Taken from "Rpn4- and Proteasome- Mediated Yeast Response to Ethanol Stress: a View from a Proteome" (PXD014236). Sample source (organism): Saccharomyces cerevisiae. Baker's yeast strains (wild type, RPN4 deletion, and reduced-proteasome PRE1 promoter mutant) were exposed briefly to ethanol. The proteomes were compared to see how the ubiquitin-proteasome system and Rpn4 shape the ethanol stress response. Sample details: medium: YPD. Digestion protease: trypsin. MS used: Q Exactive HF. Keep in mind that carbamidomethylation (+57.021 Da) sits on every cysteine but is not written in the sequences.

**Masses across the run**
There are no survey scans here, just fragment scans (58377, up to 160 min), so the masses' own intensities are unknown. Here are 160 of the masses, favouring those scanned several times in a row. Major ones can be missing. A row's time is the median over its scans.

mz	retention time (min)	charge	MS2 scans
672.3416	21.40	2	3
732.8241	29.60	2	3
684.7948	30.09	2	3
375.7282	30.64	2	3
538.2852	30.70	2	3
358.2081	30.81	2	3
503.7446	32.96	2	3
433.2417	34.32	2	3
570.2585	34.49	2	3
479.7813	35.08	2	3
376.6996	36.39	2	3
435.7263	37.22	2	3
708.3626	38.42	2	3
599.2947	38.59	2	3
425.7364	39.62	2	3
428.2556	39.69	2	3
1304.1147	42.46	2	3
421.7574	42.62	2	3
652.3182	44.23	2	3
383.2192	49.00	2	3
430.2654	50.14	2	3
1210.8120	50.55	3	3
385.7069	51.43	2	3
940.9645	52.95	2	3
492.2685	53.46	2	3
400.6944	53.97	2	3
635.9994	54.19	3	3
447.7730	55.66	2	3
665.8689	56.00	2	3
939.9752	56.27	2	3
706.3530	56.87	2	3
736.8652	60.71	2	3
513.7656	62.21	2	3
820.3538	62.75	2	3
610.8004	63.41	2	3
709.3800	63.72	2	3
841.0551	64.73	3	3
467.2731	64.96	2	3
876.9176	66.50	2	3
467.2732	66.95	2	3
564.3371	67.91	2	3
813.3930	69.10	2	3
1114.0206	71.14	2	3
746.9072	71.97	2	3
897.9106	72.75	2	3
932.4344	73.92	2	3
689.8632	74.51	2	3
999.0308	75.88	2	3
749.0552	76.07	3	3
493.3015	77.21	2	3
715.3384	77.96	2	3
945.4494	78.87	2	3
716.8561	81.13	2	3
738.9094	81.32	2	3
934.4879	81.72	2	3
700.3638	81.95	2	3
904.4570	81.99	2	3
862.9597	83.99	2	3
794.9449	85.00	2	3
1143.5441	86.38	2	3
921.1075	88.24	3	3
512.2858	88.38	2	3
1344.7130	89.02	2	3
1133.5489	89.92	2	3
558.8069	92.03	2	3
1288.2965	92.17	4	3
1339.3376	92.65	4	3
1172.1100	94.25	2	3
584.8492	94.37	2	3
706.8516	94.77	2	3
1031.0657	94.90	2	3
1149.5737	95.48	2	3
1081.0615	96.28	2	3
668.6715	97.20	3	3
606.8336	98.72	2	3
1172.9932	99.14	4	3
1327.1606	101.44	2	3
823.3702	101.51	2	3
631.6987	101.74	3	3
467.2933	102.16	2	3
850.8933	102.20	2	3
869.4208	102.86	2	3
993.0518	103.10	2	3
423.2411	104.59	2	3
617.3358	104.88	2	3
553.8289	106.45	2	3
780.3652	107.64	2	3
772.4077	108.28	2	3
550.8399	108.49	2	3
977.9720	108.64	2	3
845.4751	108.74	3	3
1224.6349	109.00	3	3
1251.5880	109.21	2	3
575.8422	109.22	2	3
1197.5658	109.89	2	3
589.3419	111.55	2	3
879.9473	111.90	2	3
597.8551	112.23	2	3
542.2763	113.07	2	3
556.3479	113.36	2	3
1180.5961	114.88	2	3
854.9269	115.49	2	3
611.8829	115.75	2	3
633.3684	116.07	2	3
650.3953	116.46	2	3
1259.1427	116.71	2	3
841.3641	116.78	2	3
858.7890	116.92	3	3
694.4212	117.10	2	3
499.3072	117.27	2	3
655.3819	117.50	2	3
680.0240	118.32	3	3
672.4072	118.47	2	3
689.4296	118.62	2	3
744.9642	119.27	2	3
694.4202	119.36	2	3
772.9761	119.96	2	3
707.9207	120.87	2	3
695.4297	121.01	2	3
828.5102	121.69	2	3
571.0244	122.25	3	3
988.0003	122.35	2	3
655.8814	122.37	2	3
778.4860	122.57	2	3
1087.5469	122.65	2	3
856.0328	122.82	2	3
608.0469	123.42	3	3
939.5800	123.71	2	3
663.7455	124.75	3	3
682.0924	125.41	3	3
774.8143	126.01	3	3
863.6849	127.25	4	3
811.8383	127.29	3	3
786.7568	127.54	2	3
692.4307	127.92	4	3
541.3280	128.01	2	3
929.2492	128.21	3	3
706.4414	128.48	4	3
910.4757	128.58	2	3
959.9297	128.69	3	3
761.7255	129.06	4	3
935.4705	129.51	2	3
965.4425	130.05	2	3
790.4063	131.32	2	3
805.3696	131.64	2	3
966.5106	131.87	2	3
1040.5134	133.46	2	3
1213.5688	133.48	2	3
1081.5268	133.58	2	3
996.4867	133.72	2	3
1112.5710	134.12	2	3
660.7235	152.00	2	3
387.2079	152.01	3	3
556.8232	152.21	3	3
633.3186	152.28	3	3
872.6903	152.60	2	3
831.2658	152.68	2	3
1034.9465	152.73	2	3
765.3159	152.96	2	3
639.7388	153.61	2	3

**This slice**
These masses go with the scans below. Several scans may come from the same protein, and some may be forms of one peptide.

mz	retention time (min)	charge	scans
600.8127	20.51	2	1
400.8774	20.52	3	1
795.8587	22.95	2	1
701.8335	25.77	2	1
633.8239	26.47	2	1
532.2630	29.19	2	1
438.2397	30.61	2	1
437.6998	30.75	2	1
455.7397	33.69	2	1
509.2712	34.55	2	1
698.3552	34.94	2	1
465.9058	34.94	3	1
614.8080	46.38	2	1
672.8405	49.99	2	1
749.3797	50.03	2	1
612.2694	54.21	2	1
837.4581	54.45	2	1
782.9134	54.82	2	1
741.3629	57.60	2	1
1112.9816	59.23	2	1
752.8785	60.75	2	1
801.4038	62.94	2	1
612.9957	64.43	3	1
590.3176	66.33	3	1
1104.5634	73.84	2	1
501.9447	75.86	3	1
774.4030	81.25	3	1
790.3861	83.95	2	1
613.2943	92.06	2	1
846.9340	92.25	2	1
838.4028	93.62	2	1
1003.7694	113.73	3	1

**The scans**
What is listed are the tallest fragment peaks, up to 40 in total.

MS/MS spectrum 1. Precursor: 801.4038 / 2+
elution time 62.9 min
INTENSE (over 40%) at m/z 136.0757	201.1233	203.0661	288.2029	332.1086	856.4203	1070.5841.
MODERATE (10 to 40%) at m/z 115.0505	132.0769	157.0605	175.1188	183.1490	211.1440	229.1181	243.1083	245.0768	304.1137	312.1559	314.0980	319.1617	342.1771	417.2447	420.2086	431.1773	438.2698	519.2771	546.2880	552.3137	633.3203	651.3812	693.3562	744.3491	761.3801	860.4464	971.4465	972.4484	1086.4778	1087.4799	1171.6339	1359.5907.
Assignments:
* 319.16 = y_3 +GDK
* 420.21 = y_4 +T
* 519.28 = y_5 +V
* 633.32 = y_6 +N
* 761.38 = y_7 +Q
* 860.45 = y_8 +V
* 1070.58 = y_10 +PL
* 1171.63 = y_11 +T
* 203.07 = b_2 +SD
* 332.11 = b_3 +E
* 431.18 = b_4 +V
* 744.35 = y_7-NH3
* 314.10 = b_3-H2O
* 304.11 = a_3
* 183.15 = PL-CO internal
* 201.12 = VT internal
* 211.14 = PL internal
* 229.12 = EV internal
* 243.11 = QN internal
* 245.08 = DE internal
* 342.18 = VQN internal
* 438.27 = PLVQ internal
* 552.31 = PLVQN internal
* 651.38 = PLVQNV internal
First choice: SDEVTPLVQNVTGDK (almost certain)
Source protein: Threonine synthase (THR4, P16120)

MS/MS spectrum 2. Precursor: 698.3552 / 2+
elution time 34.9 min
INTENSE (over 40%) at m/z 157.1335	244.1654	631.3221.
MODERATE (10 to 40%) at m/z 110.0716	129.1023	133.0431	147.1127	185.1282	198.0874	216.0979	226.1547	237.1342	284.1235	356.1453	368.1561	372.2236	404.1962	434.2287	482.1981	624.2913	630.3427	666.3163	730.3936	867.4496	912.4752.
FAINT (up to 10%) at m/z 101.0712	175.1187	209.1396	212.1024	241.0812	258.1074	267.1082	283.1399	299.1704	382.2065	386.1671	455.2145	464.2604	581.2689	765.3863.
Assignments:
* 147.11 = y_1 +K
* 244.17 = y_2 +P
* 404.20 = y_3 +C
* 631.32 = y_6 +GGL
* 730.39 = y_7 +V
* 867.45 = y_8 +H
* 434.23 = y_8^2
* 185.13 = b_2 +AI
* 299.17 = b_3 +N
* 666.32 = b_6 +TEH
* 765.39 = b_7 +V
* 129.10 = y_1-H2O
* 226.15 = y_2-H2O
* 382.21 = b_4-H2O
* 157.13 = a_2
* 198.09 = NT-H2O internal
* 209.14 = HV-CO internal
* 216.10 = NT internal
* 237.13 = HV internal
* 267.11 = EH internal
* 368.16 = TEH internal
* 482.20 = NTEH internal
* 110.07 = imm. H
* 133.04 = imm. C(cam)
First choice: AINTEHVGGLCPK (almost certain)
Source protein: UBX domain-containing protein 1 (SHP1, P34223)

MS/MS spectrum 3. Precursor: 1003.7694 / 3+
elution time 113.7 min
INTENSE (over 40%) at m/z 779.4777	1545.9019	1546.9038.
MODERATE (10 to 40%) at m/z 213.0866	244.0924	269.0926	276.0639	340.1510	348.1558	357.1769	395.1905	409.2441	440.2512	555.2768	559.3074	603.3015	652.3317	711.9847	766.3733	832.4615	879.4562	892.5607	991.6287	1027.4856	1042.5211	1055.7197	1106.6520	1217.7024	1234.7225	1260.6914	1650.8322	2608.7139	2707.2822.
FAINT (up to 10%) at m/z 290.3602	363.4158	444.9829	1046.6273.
Assignments:
* 409.24 = y_3 +YVK
* 652.33 = y_5 +QD
* 766.37 = y_6 +N
* 879.46 = y_7 +L
* 1042.52 = y_8 +Y
* 276.06 = b_2 +DC
First choice: DCEGGNLCYPTLQDIDDYLNQDYVK selected as M+1 (highly likely)
Source protein: Carboxypeptidase Y (PRC1, P00729)

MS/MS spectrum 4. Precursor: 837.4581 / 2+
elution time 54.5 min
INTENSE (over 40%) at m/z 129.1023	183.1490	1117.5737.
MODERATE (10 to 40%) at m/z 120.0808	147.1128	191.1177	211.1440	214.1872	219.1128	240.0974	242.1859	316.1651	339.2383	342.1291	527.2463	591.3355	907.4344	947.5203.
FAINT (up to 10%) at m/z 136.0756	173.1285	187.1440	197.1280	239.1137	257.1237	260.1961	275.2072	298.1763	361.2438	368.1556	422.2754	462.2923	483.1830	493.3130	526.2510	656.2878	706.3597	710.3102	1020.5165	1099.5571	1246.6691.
Assignments:
* 147.11 = y_1 +K
* 260.20 = y_2 +L
* 361.24 = y_3 +T
* 462.29 = y_4 +T
* 591.34 = y_5 +E
* 706.36 = y_6 +D
* 907.43 = y_8 +SN
* 1020.52 = y_9 +I
* 1117.57 = y_10 +P
* 219.11 = b_2 +AF
* 316.17 = b_3 +P
* 129.10 = y_1-H2O
* 242.19 = y_2-H2O
* 1099.56 = y_10-H2O
* 191.12 = a_2
* 298.18 = PIS internal
* 339.24 = PIK internal
* 527.25 = PISND internal
* 656.29 = PISNDE internal
* 120.08 = imm. F
First choice: AFPIKPISNDETTLK (almost certain)
Source protein: UBX domain-containing protein 1 (SHP1, P34223)

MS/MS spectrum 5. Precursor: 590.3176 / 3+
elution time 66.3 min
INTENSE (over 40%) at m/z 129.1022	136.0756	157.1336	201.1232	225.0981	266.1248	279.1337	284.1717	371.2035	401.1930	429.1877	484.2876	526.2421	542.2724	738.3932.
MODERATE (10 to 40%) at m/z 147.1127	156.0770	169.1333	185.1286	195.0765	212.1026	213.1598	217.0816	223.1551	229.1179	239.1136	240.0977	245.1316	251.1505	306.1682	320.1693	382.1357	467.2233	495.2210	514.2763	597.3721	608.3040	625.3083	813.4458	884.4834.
Assignments:
* 147.11 = y_1 +K
* 284.17 = y_2 +H
* 371.20 = y_3 +S
* 484.29 = y_4 +L
* 597.37 = y_5 +I
* 813.45 = y_7 +SE
* 884.48 = y_8 +A
* 266.12 = b_3 +AGH
* 429.19 = b_4 +Y
* 542.27 = b_5 +I
* 320.17 = b_6^2 +P
* 738.39 = b_7 +V
* 129.10 = y_1-H2O
* 401.19 = a_4
* 514.28 = a_5
* 201.12 = LS internal
* 217.08 = SE internal
* 225.10 = SH internal
* 136.08 = imm. Y
First choice: AGHYIPVFASEILSHK (almost certain)
Source protein: Carboxypeptidase Y (PRC1, P00729)

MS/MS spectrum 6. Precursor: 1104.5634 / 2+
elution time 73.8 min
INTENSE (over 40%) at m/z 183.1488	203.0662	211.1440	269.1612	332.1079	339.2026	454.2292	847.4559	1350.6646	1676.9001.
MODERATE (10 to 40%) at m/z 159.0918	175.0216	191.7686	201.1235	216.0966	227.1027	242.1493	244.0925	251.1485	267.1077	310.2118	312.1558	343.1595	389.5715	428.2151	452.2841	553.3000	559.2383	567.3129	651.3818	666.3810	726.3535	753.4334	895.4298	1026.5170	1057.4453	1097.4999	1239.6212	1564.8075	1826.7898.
Compared with scan 1, this peptide measures about 606.32 Da heavier. The peaks in common include scan 1's b_2 and b_3. Shifted by that mass: that scan's y_4 to 1026.52 (y_9 here), y_6 to 1239.62 (y_11 here), y_10 to 1676.90 (y_15 here).
Assignments:
* 269.16 = y_2 +HI
* 753.43 = y_6
* 1026.52 = y_9 +TGD
* 1239.62 = y_11 +NV
* 1676.90 = y_15
* 203.07 = b_2 +SD
* 332.11 = b_3 +E
* 251.15 = y_2-H2O
* 1350.66 = y_12-NH3
* 310.21 = PLV internal
* 651.38 = PLVQNV internal
First choice: SDEVTPLVQNVTGDKENLHI (highly likely)
Source protein: Threonine synthase (THR4, P16120)

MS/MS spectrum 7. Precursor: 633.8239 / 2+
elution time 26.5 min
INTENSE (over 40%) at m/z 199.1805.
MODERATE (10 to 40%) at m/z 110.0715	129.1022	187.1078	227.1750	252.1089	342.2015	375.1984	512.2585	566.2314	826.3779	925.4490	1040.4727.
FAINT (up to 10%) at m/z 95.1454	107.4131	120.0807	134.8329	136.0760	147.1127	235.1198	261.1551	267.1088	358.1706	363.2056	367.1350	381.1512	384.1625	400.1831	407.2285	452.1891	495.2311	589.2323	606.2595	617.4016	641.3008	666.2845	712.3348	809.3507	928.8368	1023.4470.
Assignments:
* 147.11 = y_1 +K
* 261.16 = y_2 +N
* 375.20 = y_3 +N
* 512.26 = y_4 +H
* 641.30 = y_5 +E
* 712.33 = y_6 +A
* 826.38 = y_7 +N
* 925.45 = y_8 +V
* 1040.47 = y_9 +D
* 227.18 = b_2 +II
* 342.20 = b_3 +D
* 129.10 = y_1-H2O
* 358.17 = y_3-NH3
* 495.23 = y_4-NH3
* 809.35 = y_7-NH3
* 1023.45 = y_9-NH3
* 199.18 = a_2
* 252.11 = HN internal
* 267.11 = EH internal
* 381.15 = EHN internal
* 400.18 = DVNA internal
* 452.19 = NAEH internal
* 110.07 = imm. H
First choice: IIDVNAEHNNK (almost certain)
Source protein: Uncharacterized protein YGR130C (YGR130C, P53278)

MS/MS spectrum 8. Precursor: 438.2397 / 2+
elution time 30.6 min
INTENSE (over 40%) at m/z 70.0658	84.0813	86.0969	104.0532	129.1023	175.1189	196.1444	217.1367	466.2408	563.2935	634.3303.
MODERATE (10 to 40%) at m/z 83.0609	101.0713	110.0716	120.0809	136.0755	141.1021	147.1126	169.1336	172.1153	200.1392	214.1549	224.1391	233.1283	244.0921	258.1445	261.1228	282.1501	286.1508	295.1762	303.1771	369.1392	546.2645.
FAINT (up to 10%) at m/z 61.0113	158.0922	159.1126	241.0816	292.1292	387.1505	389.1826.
Assignments:
* 175.12 = y_1 +R
* 303.18 = y_2 +Q
* 466.24 = y_3 +Y
* 563.29 = y_4 +P
* 282.15 = y_4^2
* 634.33 = y_5 +A
* 158.09 = y_1-NH3
* 286.15 = y_2-NH3
* 546.26 = y_4-NH3
* 224.14 = b_2-H2O
* 295.18 = b_3-H2O
* 101.07 = a_1
* 214.15 = a_2
* 233.13 = PY-CO internal
* 261.12 = PY internal
* 292.13 = YQ internal
* 389.18 = PYQ internal
* 70.07 = imm. P
* 86.10 = imm. L/I
* 136.08 = imm. Y
First choice: QLAPYQR (almost certain)
Source protein: Carboxypeptidase Y (PRC1, P00729)

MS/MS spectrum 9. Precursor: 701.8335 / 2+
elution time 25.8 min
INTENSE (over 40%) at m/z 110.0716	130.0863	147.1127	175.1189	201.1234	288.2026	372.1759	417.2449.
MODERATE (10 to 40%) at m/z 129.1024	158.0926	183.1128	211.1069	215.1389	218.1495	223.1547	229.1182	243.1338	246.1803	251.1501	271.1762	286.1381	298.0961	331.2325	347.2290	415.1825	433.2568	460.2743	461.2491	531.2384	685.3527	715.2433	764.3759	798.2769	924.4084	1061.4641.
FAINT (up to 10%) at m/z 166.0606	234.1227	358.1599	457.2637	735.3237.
Assignments:
* 147.11 = y_1 +K
* 246.18 = y_2 +V
* 347.23 = y_3 +T
* 764.38 = y_7
* 924.41 = y_8 +C
* 1061.46 = y_9 +H
* 531.24 = y_9^2
* 229.12 = b_2 +EV
* 129.10 = y_1-H2O
* 130.09 = y_1-NH3
* 211.11 = b_2-H2O
* 461.25 = b_4-H2O
* 735.32 = b_6-H2O
* 201.12 = a_2
* 223.15 = LH-CO internal
* 251.15 = LH internal
* 298.10 = HC internal
* 110.07 = imm. H
First choice: EVLHCNSTDTVK (almost certain)
Source protein: UBX domain-containing protein 1 (SHP1, P34223)

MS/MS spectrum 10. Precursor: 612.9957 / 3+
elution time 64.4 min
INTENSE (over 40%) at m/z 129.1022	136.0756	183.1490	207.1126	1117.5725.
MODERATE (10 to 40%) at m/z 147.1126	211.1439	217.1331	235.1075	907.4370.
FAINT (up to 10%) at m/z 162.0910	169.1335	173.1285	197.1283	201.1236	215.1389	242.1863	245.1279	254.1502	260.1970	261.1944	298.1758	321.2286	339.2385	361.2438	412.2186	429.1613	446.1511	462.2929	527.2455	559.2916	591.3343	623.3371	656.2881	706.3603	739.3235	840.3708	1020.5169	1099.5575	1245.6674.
Compared with scan 4, the neutral mass is about 163.06 Da heavier. Recurring here: scan 4's y_2, y_3, y_4, y_5, y_6, y_8, y_9 and y_10.
Assignments:
* 147.11 = y_1 +K
* 260.20 = y_2 +L
* 361.24 = y_3 +T
* 462.29 = y_4 +T
* 591.33 = y_5 +E
* 706.36 = y_6 +D
* 907.44 = y_8 +SN
* 1020.52 = y_9 +I
* 1117.57 = y_10 +P
* 559.29 = y_10^2
* 1245.67 = y_11 +K
* 623.34 = y_11^2
* 235.11 = b_2 +YA
* 129.10 = y_1-H2O
* 242.19 = y_2-H2O
* 1099.56 = y_10-H2O
* 207.11 = a_2
* 173.13 = IS-CO internal
* 183.15 = PI-CO internal
* 197.13 = TL-H2O internal
* 201.12 = IS internal
* 211.14 = PI internal
* 215.14 = TL internal
* 217.13 = FP-CO internal
* 245.13 = FP internal
* 298.18 = PIS internal
* 339.24 = PIK internal
* 412.22 = PISN internal
* 446.15 = SNDE internal
* 527.25 = PISND internal
* 656.29 = PISNDE internal
* 136.08 = imm. Y
First choice: YAFPIKPISNDETTLK (almost certain)
Source protein: UBX domain-containing protein 1 (SHP1, P34223)

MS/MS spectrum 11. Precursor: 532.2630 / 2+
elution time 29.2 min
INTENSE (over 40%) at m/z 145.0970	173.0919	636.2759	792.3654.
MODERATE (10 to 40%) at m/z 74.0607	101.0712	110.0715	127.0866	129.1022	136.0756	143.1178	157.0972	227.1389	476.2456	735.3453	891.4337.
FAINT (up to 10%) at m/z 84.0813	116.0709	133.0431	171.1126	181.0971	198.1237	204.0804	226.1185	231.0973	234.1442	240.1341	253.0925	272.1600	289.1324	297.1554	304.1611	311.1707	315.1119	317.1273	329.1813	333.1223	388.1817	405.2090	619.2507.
Assignments:
* 304.16 = y_2 +ER
* 405.21 = y_3 +T
* 476.25 = y_4 +A
* 636.28 = y_5 +C
* 735.35 = y_6 +V
* 792.37 = y_7 +G
* 891.43 = y_8 +V
* 173.09 = b_2 +TA
* 272.16 = b_3 +V
* 329.18 = b_4 +G
* 388.18 = y_3-NH3
* 619.25 = y_5-NH3
* 311.17 = b_4-H2O
* 74.06 = a_1
* 145.10 = a_2
* 129.10 = VG-CO internal
* 143.12 = AV-CO internal
* 157.10 = VG internal
* 171.11 = AV internal
* 231.10 = TE internal
* 315.11 = CAT-H2O internal
* 317.13 = GVC internal
* 333.12 = CAT internal
* 133.04 = imm. C(cam)
First choice: TAVGVCATER (almost certain)
Source protein: Threonine synthase (THR4, P16120)

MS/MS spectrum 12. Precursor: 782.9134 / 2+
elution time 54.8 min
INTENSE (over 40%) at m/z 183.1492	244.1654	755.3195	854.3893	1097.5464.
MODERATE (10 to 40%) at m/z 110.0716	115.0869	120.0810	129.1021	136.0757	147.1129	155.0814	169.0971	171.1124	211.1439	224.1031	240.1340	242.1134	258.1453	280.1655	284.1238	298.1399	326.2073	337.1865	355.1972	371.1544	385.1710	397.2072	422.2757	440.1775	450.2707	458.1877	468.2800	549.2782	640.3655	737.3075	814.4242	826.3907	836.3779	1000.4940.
Assignments:
* 147.11 = y_1 +K
* 244.17 = y_2 +P
* 640.37 = y_6
* 814.42 = y_8 +SS
* 1000.49 = y_10 +GE
* 1097.55 = y_11 +P
* 549.28 = y_11^2
* 171.11 = b_2 +LG
* 258.15 = b_3 +S
* 355.20 = b_4 +P
* 468.28 = b_5 +I
* 129.10 = y_1-H2O
* 326.21 = y_3-NH3
* 240.13 = b_3-H2O
* 337.19 = b_4-H2O
* 450.27 = b_5-H2O
* 224.10 = GSP-H2O internal
* 242.11 = GSP internal
* 284.12 = PGE internal
* 298.14 = PAE internal
* 371.15 = PGES internal
* 385.17 = SPAE internal
* 397.21 = IPGE internal
* 458.19 = PGESS internal
First choice: LGSPIPGESSPAEVPK (almost certain)
Source protein: UBX domain-containing protein 1 (SHP1, P34223)

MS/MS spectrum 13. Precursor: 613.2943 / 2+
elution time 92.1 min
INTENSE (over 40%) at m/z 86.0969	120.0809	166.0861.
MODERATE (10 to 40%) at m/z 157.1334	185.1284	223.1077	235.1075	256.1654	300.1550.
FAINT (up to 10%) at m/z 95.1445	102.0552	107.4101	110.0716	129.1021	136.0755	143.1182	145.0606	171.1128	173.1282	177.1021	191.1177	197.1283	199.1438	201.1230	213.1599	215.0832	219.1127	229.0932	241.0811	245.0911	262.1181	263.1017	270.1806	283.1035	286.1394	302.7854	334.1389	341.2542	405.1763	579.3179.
Assignments:
* 166.09 = y_1 +F
* 223.11 = y_2 +G
* 219.11 = b_2 +FA
* 334.14 = b_3 +D
* 405.18 = b_4 +A
* 191.12 = a_2
* 143.12 = AV-CO internal
* 145.06 = SG internal
* 157.13 = AL-CO internal
* 171.11 = AV internal
* 173.13 = LS-CO internal
* 185.13 = AL internal
* 201.12 = LS internal
* 229.09 = NN internal
* 286.14 = DAV internal
* 86.10 = imm. L/I
* 120.08 = imm. F
First choice: FADAVNNALSGF (about even)
Source protein: Threonine synthase (THR4, P16120), if the peptide is right

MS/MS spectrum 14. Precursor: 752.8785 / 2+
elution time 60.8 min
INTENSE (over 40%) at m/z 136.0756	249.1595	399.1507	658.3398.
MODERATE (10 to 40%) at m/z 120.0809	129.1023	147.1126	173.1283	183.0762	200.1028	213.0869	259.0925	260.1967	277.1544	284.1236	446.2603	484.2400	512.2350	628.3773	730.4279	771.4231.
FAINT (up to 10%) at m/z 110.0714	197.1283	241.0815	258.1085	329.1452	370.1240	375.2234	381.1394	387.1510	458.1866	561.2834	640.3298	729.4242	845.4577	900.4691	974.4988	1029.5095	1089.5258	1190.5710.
Assignments:
* 147.11 = y_1 +K
* 260.20 = y_2 +L
* 375.22 = y_3 +D
* 446.26 = y_4 +A
* 561.28 = y_5 +D
* 658.34 = y_6 +P
* 771.42 = y_7 +I
* 900.47 = y_8 +E
* 1029.51 = y_9 +E
* 277.15 = b_2 +YI
* 129.10 = y_1-H2O
* 640.33 = y_6-H2O
* 249.16 = a_2
* 200.10 = AQ internal
* 213.09 = PD internal
* 241.08 = EE-H2O internal
* 258.11 = QE internal
* 259.09 = EE internal
* 284.12 = PDA internal
* 329.15 = AQE internal
* 387.15 = QEE internal
* 399.15 = PDAD internal
* 458.19 = AQEE internal
* 512.24 = PDADL internal
* 136.08 = imm. Y
First choice: YIAQEEIPDADLK (almost certain)
Source protein: Threonine synthase (THR4, P16120)

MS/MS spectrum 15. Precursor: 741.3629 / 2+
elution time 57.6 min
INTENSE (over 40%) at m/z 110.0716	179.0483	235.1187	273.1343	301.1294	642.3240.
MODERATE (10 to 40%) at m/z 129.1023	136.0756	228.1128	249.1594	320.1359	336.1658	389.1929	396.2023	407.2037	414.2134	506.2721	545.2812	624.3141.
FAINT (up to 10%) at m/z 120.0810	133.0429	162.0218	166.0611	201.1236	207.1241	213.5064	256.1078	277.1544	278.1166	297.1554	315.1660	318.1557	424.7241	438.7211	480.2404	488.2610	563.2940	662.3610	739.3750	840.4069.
Assignments:
* 179.05 = y_1 +C
* 278.12 = y_2 +V
* 840.41 = y_8
* 301.13 = b_2 +HY
* 414.21 = b_3 +I
* 642.32 = b_5 +LD
* 739.38 = b_6 +P
* 438.72 = b_7^2 +H
* 396.20 = b_3-H2O
* 624.31 = b_5-H2O
* 480.24 = b_8-H2O^2
* 273.13 = a_2
* 207.12 = PH-CO internal
* 235.12 = PH internal
* 249.16 = YI-CO internal
* 277.15 = YI internal
* 318.16 = PHT-H2O internal
* 336.17 = PHT internal
* 407.20 = PHTA internal
* 506.27 = PHTAV internal
* 563.29 = PHTAVG internal
* 110.07 = imm. H
* 133.04 = imm. C(cam)
* 136.08 = imm. Y
First choice: HYILDPHTAVGVC (almost certain)
Source protein: Threonine synthase (THR4, P16120)

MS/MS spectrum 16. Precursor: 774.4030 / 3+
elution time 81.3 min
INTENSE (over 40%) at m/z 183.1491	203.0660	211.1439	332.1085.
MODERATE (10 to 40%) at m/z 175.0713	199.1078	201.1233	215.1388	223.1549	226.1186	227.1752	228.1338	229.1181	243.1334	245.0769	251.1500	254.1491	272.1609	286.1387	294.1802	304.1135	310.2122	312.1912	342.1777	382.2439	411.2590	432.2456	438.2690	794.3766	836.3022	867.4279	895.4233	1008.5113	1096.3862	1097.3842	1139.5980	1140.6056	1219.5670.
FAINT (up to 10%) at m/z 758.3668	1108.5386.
Compared with scan 6, the neutral mass is about 113.07 Da heavier. Shared peaks include scan 6's b_2 and b_3. Shifted by that mass: that scan's y_2 to 382.24 (y_3 here), y_9 to 1139.60 (y_10 here).
Assignments:
* 382.24 = y_3 +HIL
* 1139.60 = y_10
* 203.07 = b_2 +SD
* 332.11 = b_3 +E
* 227.18 = y_2-H2O
* 175.07 = a_2
* 304.11 = a_3
* 294.18 = TPL-H2O internal
* 310.21 = PLV internal
* 312.19 = TPL internal
* 342.18 = VQN internal
* 411.26 = VTPL internal
* 438.27 = PLVQ internal
* 1140.61 = y_10 M+1
First choice: SDEVTPLVQNVTGDKENLHIL (about even)
Source protein: Threonine synthase (THR4, P16120), if the peptide is right

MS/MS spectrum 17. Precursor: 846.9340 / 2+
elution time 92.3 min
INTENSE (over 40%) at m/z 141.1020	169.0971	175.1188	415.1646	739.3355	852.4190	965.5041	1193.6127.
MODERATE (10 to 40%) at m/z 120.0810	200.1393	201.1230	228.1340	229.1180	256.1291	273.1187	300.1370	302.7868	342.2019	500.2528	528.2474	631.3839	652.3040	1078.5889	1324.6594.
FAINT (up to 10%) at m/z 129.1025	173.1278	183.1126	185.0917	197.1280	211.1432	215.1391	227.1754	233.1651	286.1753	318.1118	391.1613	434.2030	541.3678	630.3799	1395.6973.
Assignments:
* 175.12 = y_1 +R
* 652.30 = y_5
* 739.34 = y_6 +S
* 852.42 = y_7 +I
* 965.50 = y_8 +L
* 1078.59 = y_9 +I
* 1193.61 = y_10 +D
* 1324.66 = y_11 +M
* 1395.70 = y_12 +A
* 201.12 = b_2 +LS
* 500.25 = b_5 +PAM
* 434.20 = y_3-NH3
* 183.11 = b_2-H2O
* 173.13 = a_2
* 141.10 = PA-CO internal
* 169.10 = PA internal
* 185.09 = SP internal
* 227.18 = IL internal
* 229.12 = DI internal
* 256.13 = SPA internal
* 300.14 = PAM internal
* 318.11 = AMD internal
* 342.20 = DIL internal
* 391.16 = NFE internal
* 415.16 = PAMD internal
* 528.25 = PAMDI internal
* 120.08 = imm. F
First choice: LSPAMDILISSNFER (almost certain)
Source protein: Threonine synthase (THR4, P16120)

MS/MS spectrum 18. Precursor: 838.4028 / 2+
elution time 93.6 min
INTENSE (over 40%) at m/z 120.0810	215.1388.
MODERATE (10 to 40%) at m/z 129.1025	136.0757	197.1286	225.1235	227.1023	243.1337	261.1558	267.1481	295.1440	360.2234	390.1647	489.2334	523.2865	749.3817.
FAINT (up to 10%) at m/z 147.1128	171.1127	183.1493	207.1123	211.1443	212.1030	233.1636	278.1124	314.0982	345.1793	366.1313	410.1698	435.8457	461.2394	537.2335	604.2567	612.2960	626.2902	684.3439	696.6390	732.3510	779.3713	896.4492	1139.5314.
Assignments:
* 147.11 = y_1 +K
* 261.16 = y_2 +N
* 360.22 = y_3 +V
* 523.29 = y_4 +Y
* 749.38 = y_6 +PE
* 896.45 = y_7 +F
* 1139.53 = y_9 +DQ
* 243.13 = b_2 +EL
* 129.10 = y_1-H2O
* 732.35 = y_6-NH3
* 225.12 = b_2-H2O
* 215.14 = a_2
* 227.10 = PE internal
* 267.15 = FF-CO internal
* 295.14 = FF internal
* 390.16 = PEY internal
* 410.17 = FFD internal
* 489.23 = PEYV internal
* 537.23 = FPEY internal
* 120.08 = imm. F
* 136.08 = imm. Y
First choice: ELFFDQFPEYVNK (almost certain)
Source protein: Carboxypeptidase Y (PRC1, P00729)

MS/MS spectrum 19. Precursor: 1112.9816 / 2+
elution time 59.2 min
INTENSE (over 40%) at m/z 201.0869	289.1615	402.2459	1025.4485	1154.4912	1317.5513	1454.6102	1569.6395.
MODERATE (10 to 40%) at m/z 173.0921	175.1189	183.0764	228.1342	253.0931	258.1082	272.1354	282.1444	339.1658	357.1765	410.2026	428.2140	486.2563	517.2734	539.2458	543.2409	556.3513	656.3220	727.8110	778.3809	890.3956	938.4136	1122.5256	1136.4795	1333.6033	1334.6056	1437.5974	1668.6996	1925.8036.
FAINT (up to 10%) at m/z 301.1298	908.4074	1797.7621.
Assignments:
* 175.12 = y_1 +R
* 289.16 = y_2 +N
* 402.25 = y_3 +I
* 517.27 = y_4 +D
* 778.38 = y_6 +NF
* 938.41 = y_7 +C
* 1025.45 = y_8 +S
* 1154.49 = y_9 +E
* 1317.55 = y_10 +Y
* 1454.61 = y_11 +H
* 727.81 = y_11^2
* 1569.64 = y_12 +D
* 1668.70 = y_13 +V
* 1797.76 = y_14 +E
* 1925.80 = y_16 +GA
* 201.09 = b_2 +EA
* 357.18 = b_4 +VG
* 428.21 = b_5 +A
* 656.32 = b_7 +EV
* 908.41 = b_9 +DH
* 272.14 = y_2-NH3
* 1136.48 = y_9-H2O
* 1437.60 = y_11-NH3
* 183.08 = b_2-H2O
* 282.14 = b_3-H2O
* 339.17 = b_4-H2O
* 410.20 = b_5-H2O
* 539.25 = b_6-H2O
* 890.40 = b_9-H2O
* 173.09 = a_2
* 228.13 = IN internal
* 253.09 = DH internal
* 258.11 = GAE internal
* 301.13 = HY internal
First choice: EAVGAEVDHYESCNFDINR (almost certain)
Source protein: Carboxypeptidase Y (PRC1, P00729)

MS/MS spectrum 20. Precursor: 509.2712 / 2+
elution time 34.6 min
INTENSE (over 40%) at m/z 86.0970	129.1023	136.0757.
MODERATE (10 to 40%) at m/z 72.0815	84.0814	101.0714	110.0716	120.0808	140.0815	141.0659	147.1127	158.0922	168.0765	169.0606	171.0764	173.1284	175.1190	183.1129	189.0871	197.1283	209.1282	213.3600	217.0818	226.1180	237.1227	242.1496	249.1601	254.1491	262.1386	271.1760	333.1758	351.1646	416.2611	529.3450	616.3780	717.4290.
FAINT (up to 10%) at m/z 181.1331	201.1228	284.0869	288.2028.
Assignments:
* 175.12 = y_1 +R
* 288.20 = y_2 +I
* 416.26 = y_3 +Q
* 529.35 = y_4 +I
* 616.38 = y_5 +S
* 717.43 = y_6 +T
* 271.18 = y_2-NH3
* 168.08 = b_2-H2O
* 169.06 = b_2-NH3
* 284.09 = b_3-NH3
* 101.07 = a_1
* 158.09 = a_2
* 86.10 = imm. L/I
First choice: QGDTSIQIR (almost certain)
Source protein: UBX domain-containing protein 1 (SHP1, P34223)

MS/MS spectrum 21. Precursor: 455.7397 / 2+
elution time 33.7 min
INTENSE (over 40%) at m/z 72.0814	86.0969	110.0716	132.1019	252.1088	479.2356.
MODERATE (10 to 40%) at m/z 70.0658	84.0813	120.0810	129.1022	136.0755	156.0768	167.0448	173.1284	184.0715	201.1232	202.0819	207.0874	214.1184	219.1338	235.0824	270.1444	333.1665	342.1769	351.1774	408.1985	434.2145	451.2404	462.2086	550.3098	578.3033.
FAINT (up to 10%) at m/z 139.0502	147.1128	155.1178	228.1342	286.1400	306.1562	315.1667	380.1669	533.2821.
Assignments:
* 132.10 = y_1 +I
* 219.13 = y_2 +S
* 252.11 = b_2 +HN
* 351.18 = b_3 +V
* 408.20 = b_4 +G
* 479.24 = b_5 +A
* 578.30 = b_6 +V
* 201.12 = y_2-H2O
* 315.17 = y_3-H2O
* 235.08 = b_2-NH3
* 333.17 = b_3-H2O
* 462.21 = b_5-NH3
* 451.24 = a_5
* 550.31 = a_6
* 184.07 = NS-H2O internal
* 202.08 = NS internal
* 214.12 = NV internal
* 228.13 = VGA internal
* 342.18 = NVGA internal
* 72.08 = imm. V
* 86.10 = imm. L/I
* 110.07 = imm. H
First choice: HNVGAVNSI (almost certain)
Source protein: Threonine synthase (THR4, P16120)

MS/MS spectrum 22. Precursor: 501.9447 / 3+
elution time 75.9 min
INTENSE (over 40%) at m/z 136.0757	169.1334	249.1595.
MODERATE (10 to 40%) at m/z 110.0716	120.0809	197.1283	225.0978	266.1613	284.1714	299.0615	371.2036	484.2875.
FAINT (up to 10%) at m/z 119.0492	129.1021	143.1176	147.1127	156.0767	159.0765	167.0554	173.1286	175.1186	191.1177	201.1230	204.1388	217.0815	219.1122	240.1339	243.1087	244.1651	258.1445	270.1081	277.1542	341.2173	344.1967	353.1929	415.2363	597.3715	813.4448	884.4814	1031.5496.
Relative to scan 5, this peptide measures about 265.12 Da lighter. Shared peaks include that scan's y_1, y_2, y_3, y_4, y_5, y_7 and y_8. Shifted by that mass: scan 5's b_5 to 277.15 (b_2 here).
Assignments:
* 147.11 = y_1 +K
* 284.17 = y_2 +H
* 371.20 = y_3 +S
* 484.29 = y_4 +L
* 597.37 = y_5 +I
* 813.44 = y_7 +SE
* 884.48 = y_8 +A
* 1031.55 = y_9 +F
* 277.15 = b_2 +YI
* 129.10 = y_1-H2O
* 266.16 = y_2-H2O
* 353.19 = y_3-H2O
* 249.16 = a_2
* 159.08 = AS internal
* 169.13 = PV-CO internal
* 173.13 = LS-CO internal
* 191.12 = FA-CO internal
* 197.13 = PV internal
* 201.12 = LS internal
* 217.08 = SE internal
* 219.11 = FA internal
* 225.10 = SH internal
* 344.20 = PVF internal
* 415.24 = PVFA internal
* 110.07 = imm. H
* 120.08 = imm. F
* 136.08 = imm. Y
First choice: YIPVFASEILSHK (almost certain)
Source protein: Carboxypeptidase Y (PRC1, P00729)

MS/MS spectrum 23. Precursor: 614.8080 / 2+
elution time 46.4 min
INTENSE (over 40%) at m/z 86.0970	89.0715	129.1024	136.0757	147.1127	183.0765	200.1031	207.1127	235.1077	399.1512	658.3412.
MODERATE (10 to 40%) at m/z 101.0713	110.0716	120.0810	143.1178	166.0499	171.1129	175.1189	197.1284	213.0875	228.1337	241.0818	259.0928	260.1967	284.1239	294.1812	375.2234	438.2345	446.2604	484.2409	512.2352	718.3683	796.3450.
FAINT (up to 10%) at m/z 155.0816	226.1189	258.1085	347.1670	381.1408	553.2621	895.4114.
Relative to scan 14, the neutral mass is about 276.14 Da lighter. Recurring here: that scan's y_1, y_2, y_3, y_4 and y_6.
Assignments:
* 147.11 = y_1 +K
* 260.20 = y_2 +L
* 375.22 = y_3 +D
* 446.26 = y_4 +A
* 658.34 = y_6 +PD
* 200.10 = b_2 +AQ
* 129.10 = y_1-H2O
* 183.08 = b_2-NH3
* 553.26 = b_5-H2O
* 284.12 = PDA internal
* 399.15 = PDAD internal
* 512.24 = PDADL internal
* 86.10 = imm. L/I
* 101.07 = imm. Q
First choice: AQEEIPDADLK (almost certain)
Source protein: Threonine synthase (THR4, P16120)

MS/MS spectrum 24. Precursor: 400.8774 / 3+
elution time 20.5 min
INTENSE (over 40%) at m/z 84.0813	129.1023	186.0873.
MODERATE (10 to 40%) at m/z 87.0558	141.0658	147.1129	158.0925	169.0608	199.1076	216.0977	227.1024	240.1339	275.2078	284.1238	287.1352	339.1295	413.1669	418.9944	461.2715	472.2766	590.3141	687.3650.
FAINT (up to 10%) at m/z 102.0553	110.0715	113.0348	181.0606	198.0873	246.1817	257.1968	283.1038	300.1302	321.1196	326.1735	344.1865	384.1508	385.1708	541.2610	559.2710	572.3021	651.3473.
Assignments:
* 147.11 = y_1 +K
* 275.21 = y_2 +K
* 461.27 = y_4 +GE
* 590.31 = y_5 +E
* 687.37 = y_6 +P
* 344.19 = y_6^2
* 216.10 = b_2 +TN
* 287.14 = b_3 +A
* 129.10 = y_1-H2O
* 257.20 = y_2-H2O
* 572.30 = y_5-H2O
* 198.09 = b_2-H2O
* 384.15 = b_4-NH3
* 284.12 = PEG internal
* 300.13 = NAN internal
* 413.17 = PEGE internal
* 541.26 = PEGEK internal
* 84.08 = imm. K-NH3
* 87.06 = imm. N
* 102.06 = imm. E
First choice: TNANLPEGEKK (almost certain)
Source protein: Threonine synthase (THR4, P16120)

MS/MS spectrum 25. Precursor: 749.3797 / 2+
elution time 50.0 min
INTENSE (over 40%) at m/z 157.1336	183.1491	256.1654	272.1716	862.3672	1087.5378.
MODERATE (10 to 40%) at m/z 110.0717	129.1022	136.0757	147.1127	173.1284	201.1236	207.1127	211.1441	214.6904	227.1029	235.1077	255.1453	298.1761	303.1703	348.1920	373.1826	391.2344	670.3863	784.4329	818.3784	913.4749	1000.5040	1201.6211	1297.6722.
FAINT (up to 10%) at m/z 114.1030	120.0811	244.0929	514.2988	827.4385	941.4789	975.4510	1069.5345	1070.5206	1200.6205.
Assignments:
* 272.17 = y_2 +PR
* 514.30 = y_4 +LE
* 670.39 = y_6 +GV
* 784.43 = y_7 +N
* 913.47 = y_8 +E
* 1000.50 = y_9 +S
* 1087.54 = y_10 +S
* 1200.62 = y_11 +I
* 1297.67 = y_12 +P
* 255.15 = y_2-NH3
* 1069.53 = y_10-H2O
* 1070.52 = y_10-NH3
* 298.18 = PIS internal
First choice: AEPISSENGVLEPR (almost certain)
Source protein: Uncharacterized protein YGR130C (YGR130C, P53278)

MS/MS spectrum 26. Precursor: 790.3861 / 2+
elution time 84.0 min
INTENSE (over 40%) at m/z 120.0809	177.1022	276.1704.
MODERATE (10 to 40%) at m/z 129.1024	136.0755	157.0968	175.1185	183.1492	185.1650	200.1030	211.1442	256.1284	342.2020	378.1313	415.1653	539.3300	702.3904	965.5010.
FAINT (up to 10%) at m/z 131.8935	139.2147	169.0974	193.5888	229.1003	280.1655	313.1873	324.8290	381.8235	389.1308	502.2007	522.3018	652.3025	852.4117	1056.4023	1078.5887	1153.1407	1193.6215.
Against scan 17, the neutral mass is about 113.10 Da lighter. The peaks in common include scan 17's y_1, y_5, y_7, y_8, y_9 and y_10.
Assignments:
* 175.12 = y_1 +R
* 652.30 = y_5
* 852.41 = y_7 +IS
* 965.50 = y_8 +L
* 1078.59 = y_9 +I
* 1193.62 = y_10 +D
* 256.13 = b_3 +SPA
* 502.20 = b_5 +MD
* 157.10 = a_2
* 342.20 = DIL internal
* 415.17 = PAMD internal
* 120.08 = imm. F
First choice: SPAMDILISSNFER (highly likely)
Source protein: Threonine synthase (THR4, P16120)

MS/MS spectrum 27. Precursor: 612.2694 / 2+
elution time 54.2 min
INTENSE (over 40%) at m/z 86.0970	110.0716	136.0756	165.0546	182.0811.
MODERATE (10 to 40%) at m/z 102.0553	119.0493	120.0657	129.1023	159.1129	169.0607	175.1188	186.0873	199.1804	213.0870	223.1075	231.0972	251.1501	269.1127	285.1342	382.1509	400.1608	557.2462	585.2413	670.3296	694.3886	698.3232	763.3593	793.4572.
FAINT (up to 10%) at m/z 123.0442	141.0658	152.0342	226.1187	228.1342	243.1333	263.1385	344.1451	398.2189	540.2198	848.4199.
Assignments:
* 182.08 = y_1 +Y
* 269.11 = y_2 +S
* 186.09 = b_2 +GQ
* 585.24 = b_5 +DFH
* 698.32 = b_6 +I
* 169.06 = b_2-NH3
* 557.25 = a_5
* 670.33 = a_6
* 251.15 = HI internal
* 285.13 = FH internal
* 398.22 = FHI internal
* 400.16 = DFH internal
* 86.10 = imm. L/I
* 102.06 = imm. E
* 110.07 = imm. H
* 136.08 = imm. Y
First choice: GQDFHIAGESY (almost certain)
Source protein: Carboxypeptidase Y (PRC1, P00729)

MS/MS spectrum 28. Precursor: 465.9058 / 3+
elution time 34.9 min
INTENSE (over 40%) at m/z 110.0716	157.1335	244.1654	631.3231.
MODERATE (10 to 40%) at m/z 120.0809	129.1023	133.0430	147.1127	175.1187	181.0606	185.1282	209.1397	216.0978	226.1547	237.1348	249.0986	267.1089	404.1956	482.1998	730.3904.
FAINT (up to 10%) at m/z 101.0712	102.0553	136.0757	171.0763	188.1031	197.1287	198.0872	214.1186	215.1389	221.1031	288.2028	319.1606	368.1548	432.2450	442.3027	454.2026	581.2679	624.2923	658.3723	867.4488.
The same neutral mass as scan 2, at another charge and at about the same time. The peaks in common include that scan's b_2, y_1, y_2, y_3, y_6, y_7 and y_8.
Assignments:
* 147.11 = y_1 +K
* 244.17 = y_2 +P
* 404.20 = y_3 +C
* 631.32 = y_6 +GGL
* 730.39 = y_7 +V
* 867.45 = y_8 +H
* 185.13 = b_2 +AI
* 129.10 = y_1-H2O
* 226.15 = y_2-H2O
* 157.13 = a_2
* 188.10 = NT-CO internal
* 198.09 = NT-H2O internal
* 209.14 = HV-CO internal
* 214.12 = VGG internal
* 216.10 = NT internal
* 237.13 = HV internal
* 249.10 = EH-H2O internal
* 267.11 = EH internal
* 368.15 = TEH internal
* 482.20 = NTEH internal
* 102.06 = imm. E
* 110.07 = imm. H
* 133.04 = imm. C(cam)
First choice: AINTEHVGGLCPK (almost certain)
Source protein: UBX domain-containing protein 1 (SHP1, P34223)

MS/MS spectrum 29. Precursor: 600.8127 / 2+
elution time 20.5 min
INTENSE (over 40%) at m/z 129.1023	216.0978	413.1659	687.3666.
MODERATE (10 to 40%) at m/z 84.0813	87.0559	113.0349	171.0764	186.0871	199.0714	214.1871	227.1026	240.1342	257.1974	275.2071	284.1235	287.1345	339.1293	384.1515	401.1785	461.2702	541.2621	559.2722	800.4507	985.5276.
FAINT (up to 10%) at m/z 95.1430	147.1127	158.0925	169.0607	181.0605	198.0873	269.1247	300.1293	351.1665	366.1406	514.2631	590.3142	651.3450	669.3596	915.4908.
Same neutral mass as scan 24, at another charge and at about the same time. Shared peaks include scan 24's b_2, b_3, y_1, y_2, y_4, y_5 and y_6.
Assignments:
* 147.11 = y_1 +K
* 275.21 = y_2 +K
* 461.27 = y_4 +GE
* 590.31 = y_5 +E
* 687.37 = y_6 +P
* 800.45 = y_7 +L
* 985.53 = y_9 +AN
* 216.10 = b_2 +TN
* 287.13 = b_3 +A
* 401.18 = b_4 +N
* 514.26 = b_5 +L
* 129.10 = y_1-H2O
* 257.20 = y_2-H2O
* 669.36 = y_6-H2O
* 198.09 = b_2-H2O
* 199.07 = b_2-NH3
* 269.12 = b_3-H2O
* 384.15 = b_4-NH3
* 158.09 = NA-CO internal
* 186.09 = NA internal
* 227.10 = PE internal
* 284.12 = PEG internal
* 300.13 = NAN internal
* 413.17 = PEGE internal
* 541.26 = PEGEK internal
* 84.08 = imm. K-NH3
* 87.06 = imm. N
First choice: TNANLPEGEKK (almost certain)
Source protein: Threonine synthase (THR4, P16120)

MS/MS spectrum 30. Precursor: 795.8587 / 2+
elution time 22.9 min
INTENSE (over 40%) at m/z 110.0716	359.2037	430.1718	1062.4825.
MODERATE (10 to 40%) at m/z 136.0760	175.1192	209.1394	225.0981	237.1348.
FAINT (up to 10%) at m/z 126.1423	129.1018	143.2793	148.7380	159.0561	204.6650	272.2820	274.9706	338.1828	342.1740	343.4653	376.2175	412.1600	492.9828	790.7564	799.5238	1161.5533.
Assignments:
* 175.12 = y_1 +R
* 359.20 = y_3 +PS
* 1062.48 = y_10
* 1161.55 = y_11 +V
* 430.17 = b_3 +YEH
* 342.17 = y_3-NH3
* 412.16 = b_3-H2O
* 209.14 = HV-CO internal
* 237.13 = HV internal
* 338.18 = HVT internal
* 110.07 = imm. H
* 136.08 = imm. Y
First choice: YEHVTSNANTDPSR (highly likely)
Source protein: UBX domain-containing protein 1 (SHP1, P34223)

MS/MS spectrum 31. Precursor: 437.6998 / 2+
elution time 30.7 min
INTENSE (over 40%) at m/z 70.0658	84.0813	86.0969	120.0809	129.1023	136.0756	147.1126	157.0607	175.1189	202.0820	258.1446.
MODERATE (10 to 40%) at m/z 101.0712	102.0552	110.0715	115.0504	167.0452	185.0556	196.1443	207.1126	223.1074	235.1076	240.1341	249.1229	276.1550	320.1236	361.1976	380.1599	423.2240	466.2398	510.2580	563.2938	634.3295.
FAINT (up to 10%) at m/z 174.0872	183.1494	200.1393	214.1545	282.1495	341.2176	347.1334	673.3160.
Assignments:
* 147.11 = y_1 +K
* 276.16 = y_2 +E
* 423.22 = y_3 +F
* 510.26 = y_4 +S
* 673.32 = y_5 +Y
* 202.08 = b_2 +SN
* 129.10 = y_1-H2O
* 258.14 = y_2-H2O
* 185.06 = b_2-NH3
* 347.13 = b_3-H2O
* 174.09 = a_2
* 84.08 = imm. K-NH3
* 102.06 = imm. E
* 120.08 = imm. F
* 136.08 = imm. Y
First choice: SNYSFEK (almost certain)
Source protein: Threonine synthase (THR4, P16120)

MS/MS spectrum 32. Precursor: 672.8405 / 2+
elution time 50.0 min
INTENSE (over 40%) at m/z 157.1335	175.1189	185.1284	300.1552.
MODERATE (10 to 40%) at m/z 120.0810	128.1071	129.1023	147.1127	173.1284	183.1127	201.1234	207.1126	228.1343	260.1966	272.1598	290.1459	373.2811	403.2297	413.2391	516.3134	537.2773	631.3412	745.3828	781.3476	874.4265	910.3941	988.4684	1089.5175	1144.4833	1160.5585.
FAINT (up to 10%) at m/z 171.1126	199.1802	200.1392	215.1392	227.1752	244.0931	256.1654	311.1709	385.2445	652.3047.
Assignments:
* 175.12 = y_1 +R
* 290.15 = y_2 +D
* 403.23 = y_3 +L
* 516.31 = y_4 +I
* 631.34 = y_5 +D
* 745.38 = y_6 +N
* 874.43 = y_7 +E
* 988.47 = y_8 +N
* 1089.52 = y_9 +T
* 1160.56 = y_10 +A
* 185.13 = b_2 +AI
* 256.17 = b_3 +A
* 157.13 = a_2
* 199.18 = IL-CO internal
* 227.18 = IL internal
* 244.09 = NE internal
First choice: AIATNENDILDR (almost certain)
Source protein: Threonine synthase (THR4, P16120)

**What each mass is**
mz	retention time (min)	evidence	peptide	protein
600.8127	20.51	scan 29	TNANLPEGEKK	THR4
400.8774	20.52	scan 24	TNANLPEGEKK	THR4
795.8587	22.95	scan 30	YEHVTSNANTDPSR	SHP1
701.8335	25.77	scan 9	EVLHCNSTDTVK	SHP1
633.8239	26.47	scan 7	IIDVNAEHNNK	YGR130C
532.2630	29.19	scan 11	TAVGVCATER	THR4
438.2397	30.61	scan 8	QLAPYQR	PRC1
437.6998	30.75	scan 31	SNYSFEK	THR4
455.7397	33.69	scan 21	HNVGAVNSI	THR4
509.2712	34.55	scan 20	QGDTSIQIR	SHP1
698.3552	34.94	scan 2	AINTEHVGGLCPK	SHP1
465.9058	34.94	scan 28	AINTEHVGGLCPK	SHP1
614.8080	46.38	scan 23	AQEEIPDADLK	THR4
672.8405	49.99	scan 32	AIATNENDILDR	THR4
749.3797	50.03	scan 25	AEPISSENGVLEPR	YGR130C
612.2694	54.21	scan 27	GQDFHIAGESY	PRC1
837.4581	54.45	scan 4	AFPIKPISNDETTLK	SHP1
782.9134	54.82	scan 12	LGSPIPGESSPAEVPK	SHP1
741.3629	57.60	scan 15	HYILDPHTAVGVC	THR4
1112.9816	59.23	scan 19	EAVGAEVDHYESCNFDINR	PRC1
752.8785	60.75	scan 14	YIAQEEIPDADLK	THR4
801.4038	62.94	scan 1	SDEVTPLVQNVTGDK	THR4
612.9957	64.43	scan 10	YAFPIKPISNDETTLK	SHP1
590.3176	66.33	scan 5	AGHYIPVFASEILSHK	PRC1
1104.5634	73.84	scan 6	SDEVTPLVQNVTGDKENLHI	THR4
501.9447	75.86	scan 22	YIPVFASEILSHK	PRC1
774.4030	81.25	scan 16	SDEVTPLVQNVTGDKENLHIL (uncertain)	THR4, if the peptide is right
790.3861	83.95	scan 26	SPAMDILISSNFER	THR4
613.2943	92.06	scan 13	FADAVNNALSGF (only a guess)	THR4, if the peptide is right
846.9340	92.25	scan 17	LSPAMDILISSNFER	THR4
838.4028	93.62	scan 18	ELFFDQFPEYVNK	PRC1
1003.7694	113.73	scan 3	DCEGGNLCYPTLQDIDDYLNQDYVK selected as M+1	PRC1

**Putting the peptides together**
- Scans 1, 6, 11, 14, 15, 17, 21, 23, 24, 26, 29, 31 and 32: 12 peptides of Threonine synthase (THR4, P16120). These scans cover residues 69-81, 93-112, 142-152, 234-242, 299-310, 327-341, 416-432 and 467-473 of its 514 residues. Scans 13 and 16 may belong here too.
- Scans 2, 4, 9, 10, 12, 20, 28 and 30: 7 peptides of UBX domain-containing protein 1 (SHP1, P34223). These scans cover residues 78-90, 313-328, 346-354, 361-372, 375-388 and 394-409 of its 423 residues.
- Scans 3, 5, 8, 18, 19, 22 and 27: 7 peptides of Carboxypeptidase Y (PRC1, P00729). These scans cover residues 235-274, 355-361 and 372-415 of its 532 residues.
- Scans 7 and 25: 2 peptides of Uncharacterized protein YGR130C (YGR130C, P53278). These scans cover residues 263-276 and 494-504 of its 816 residues.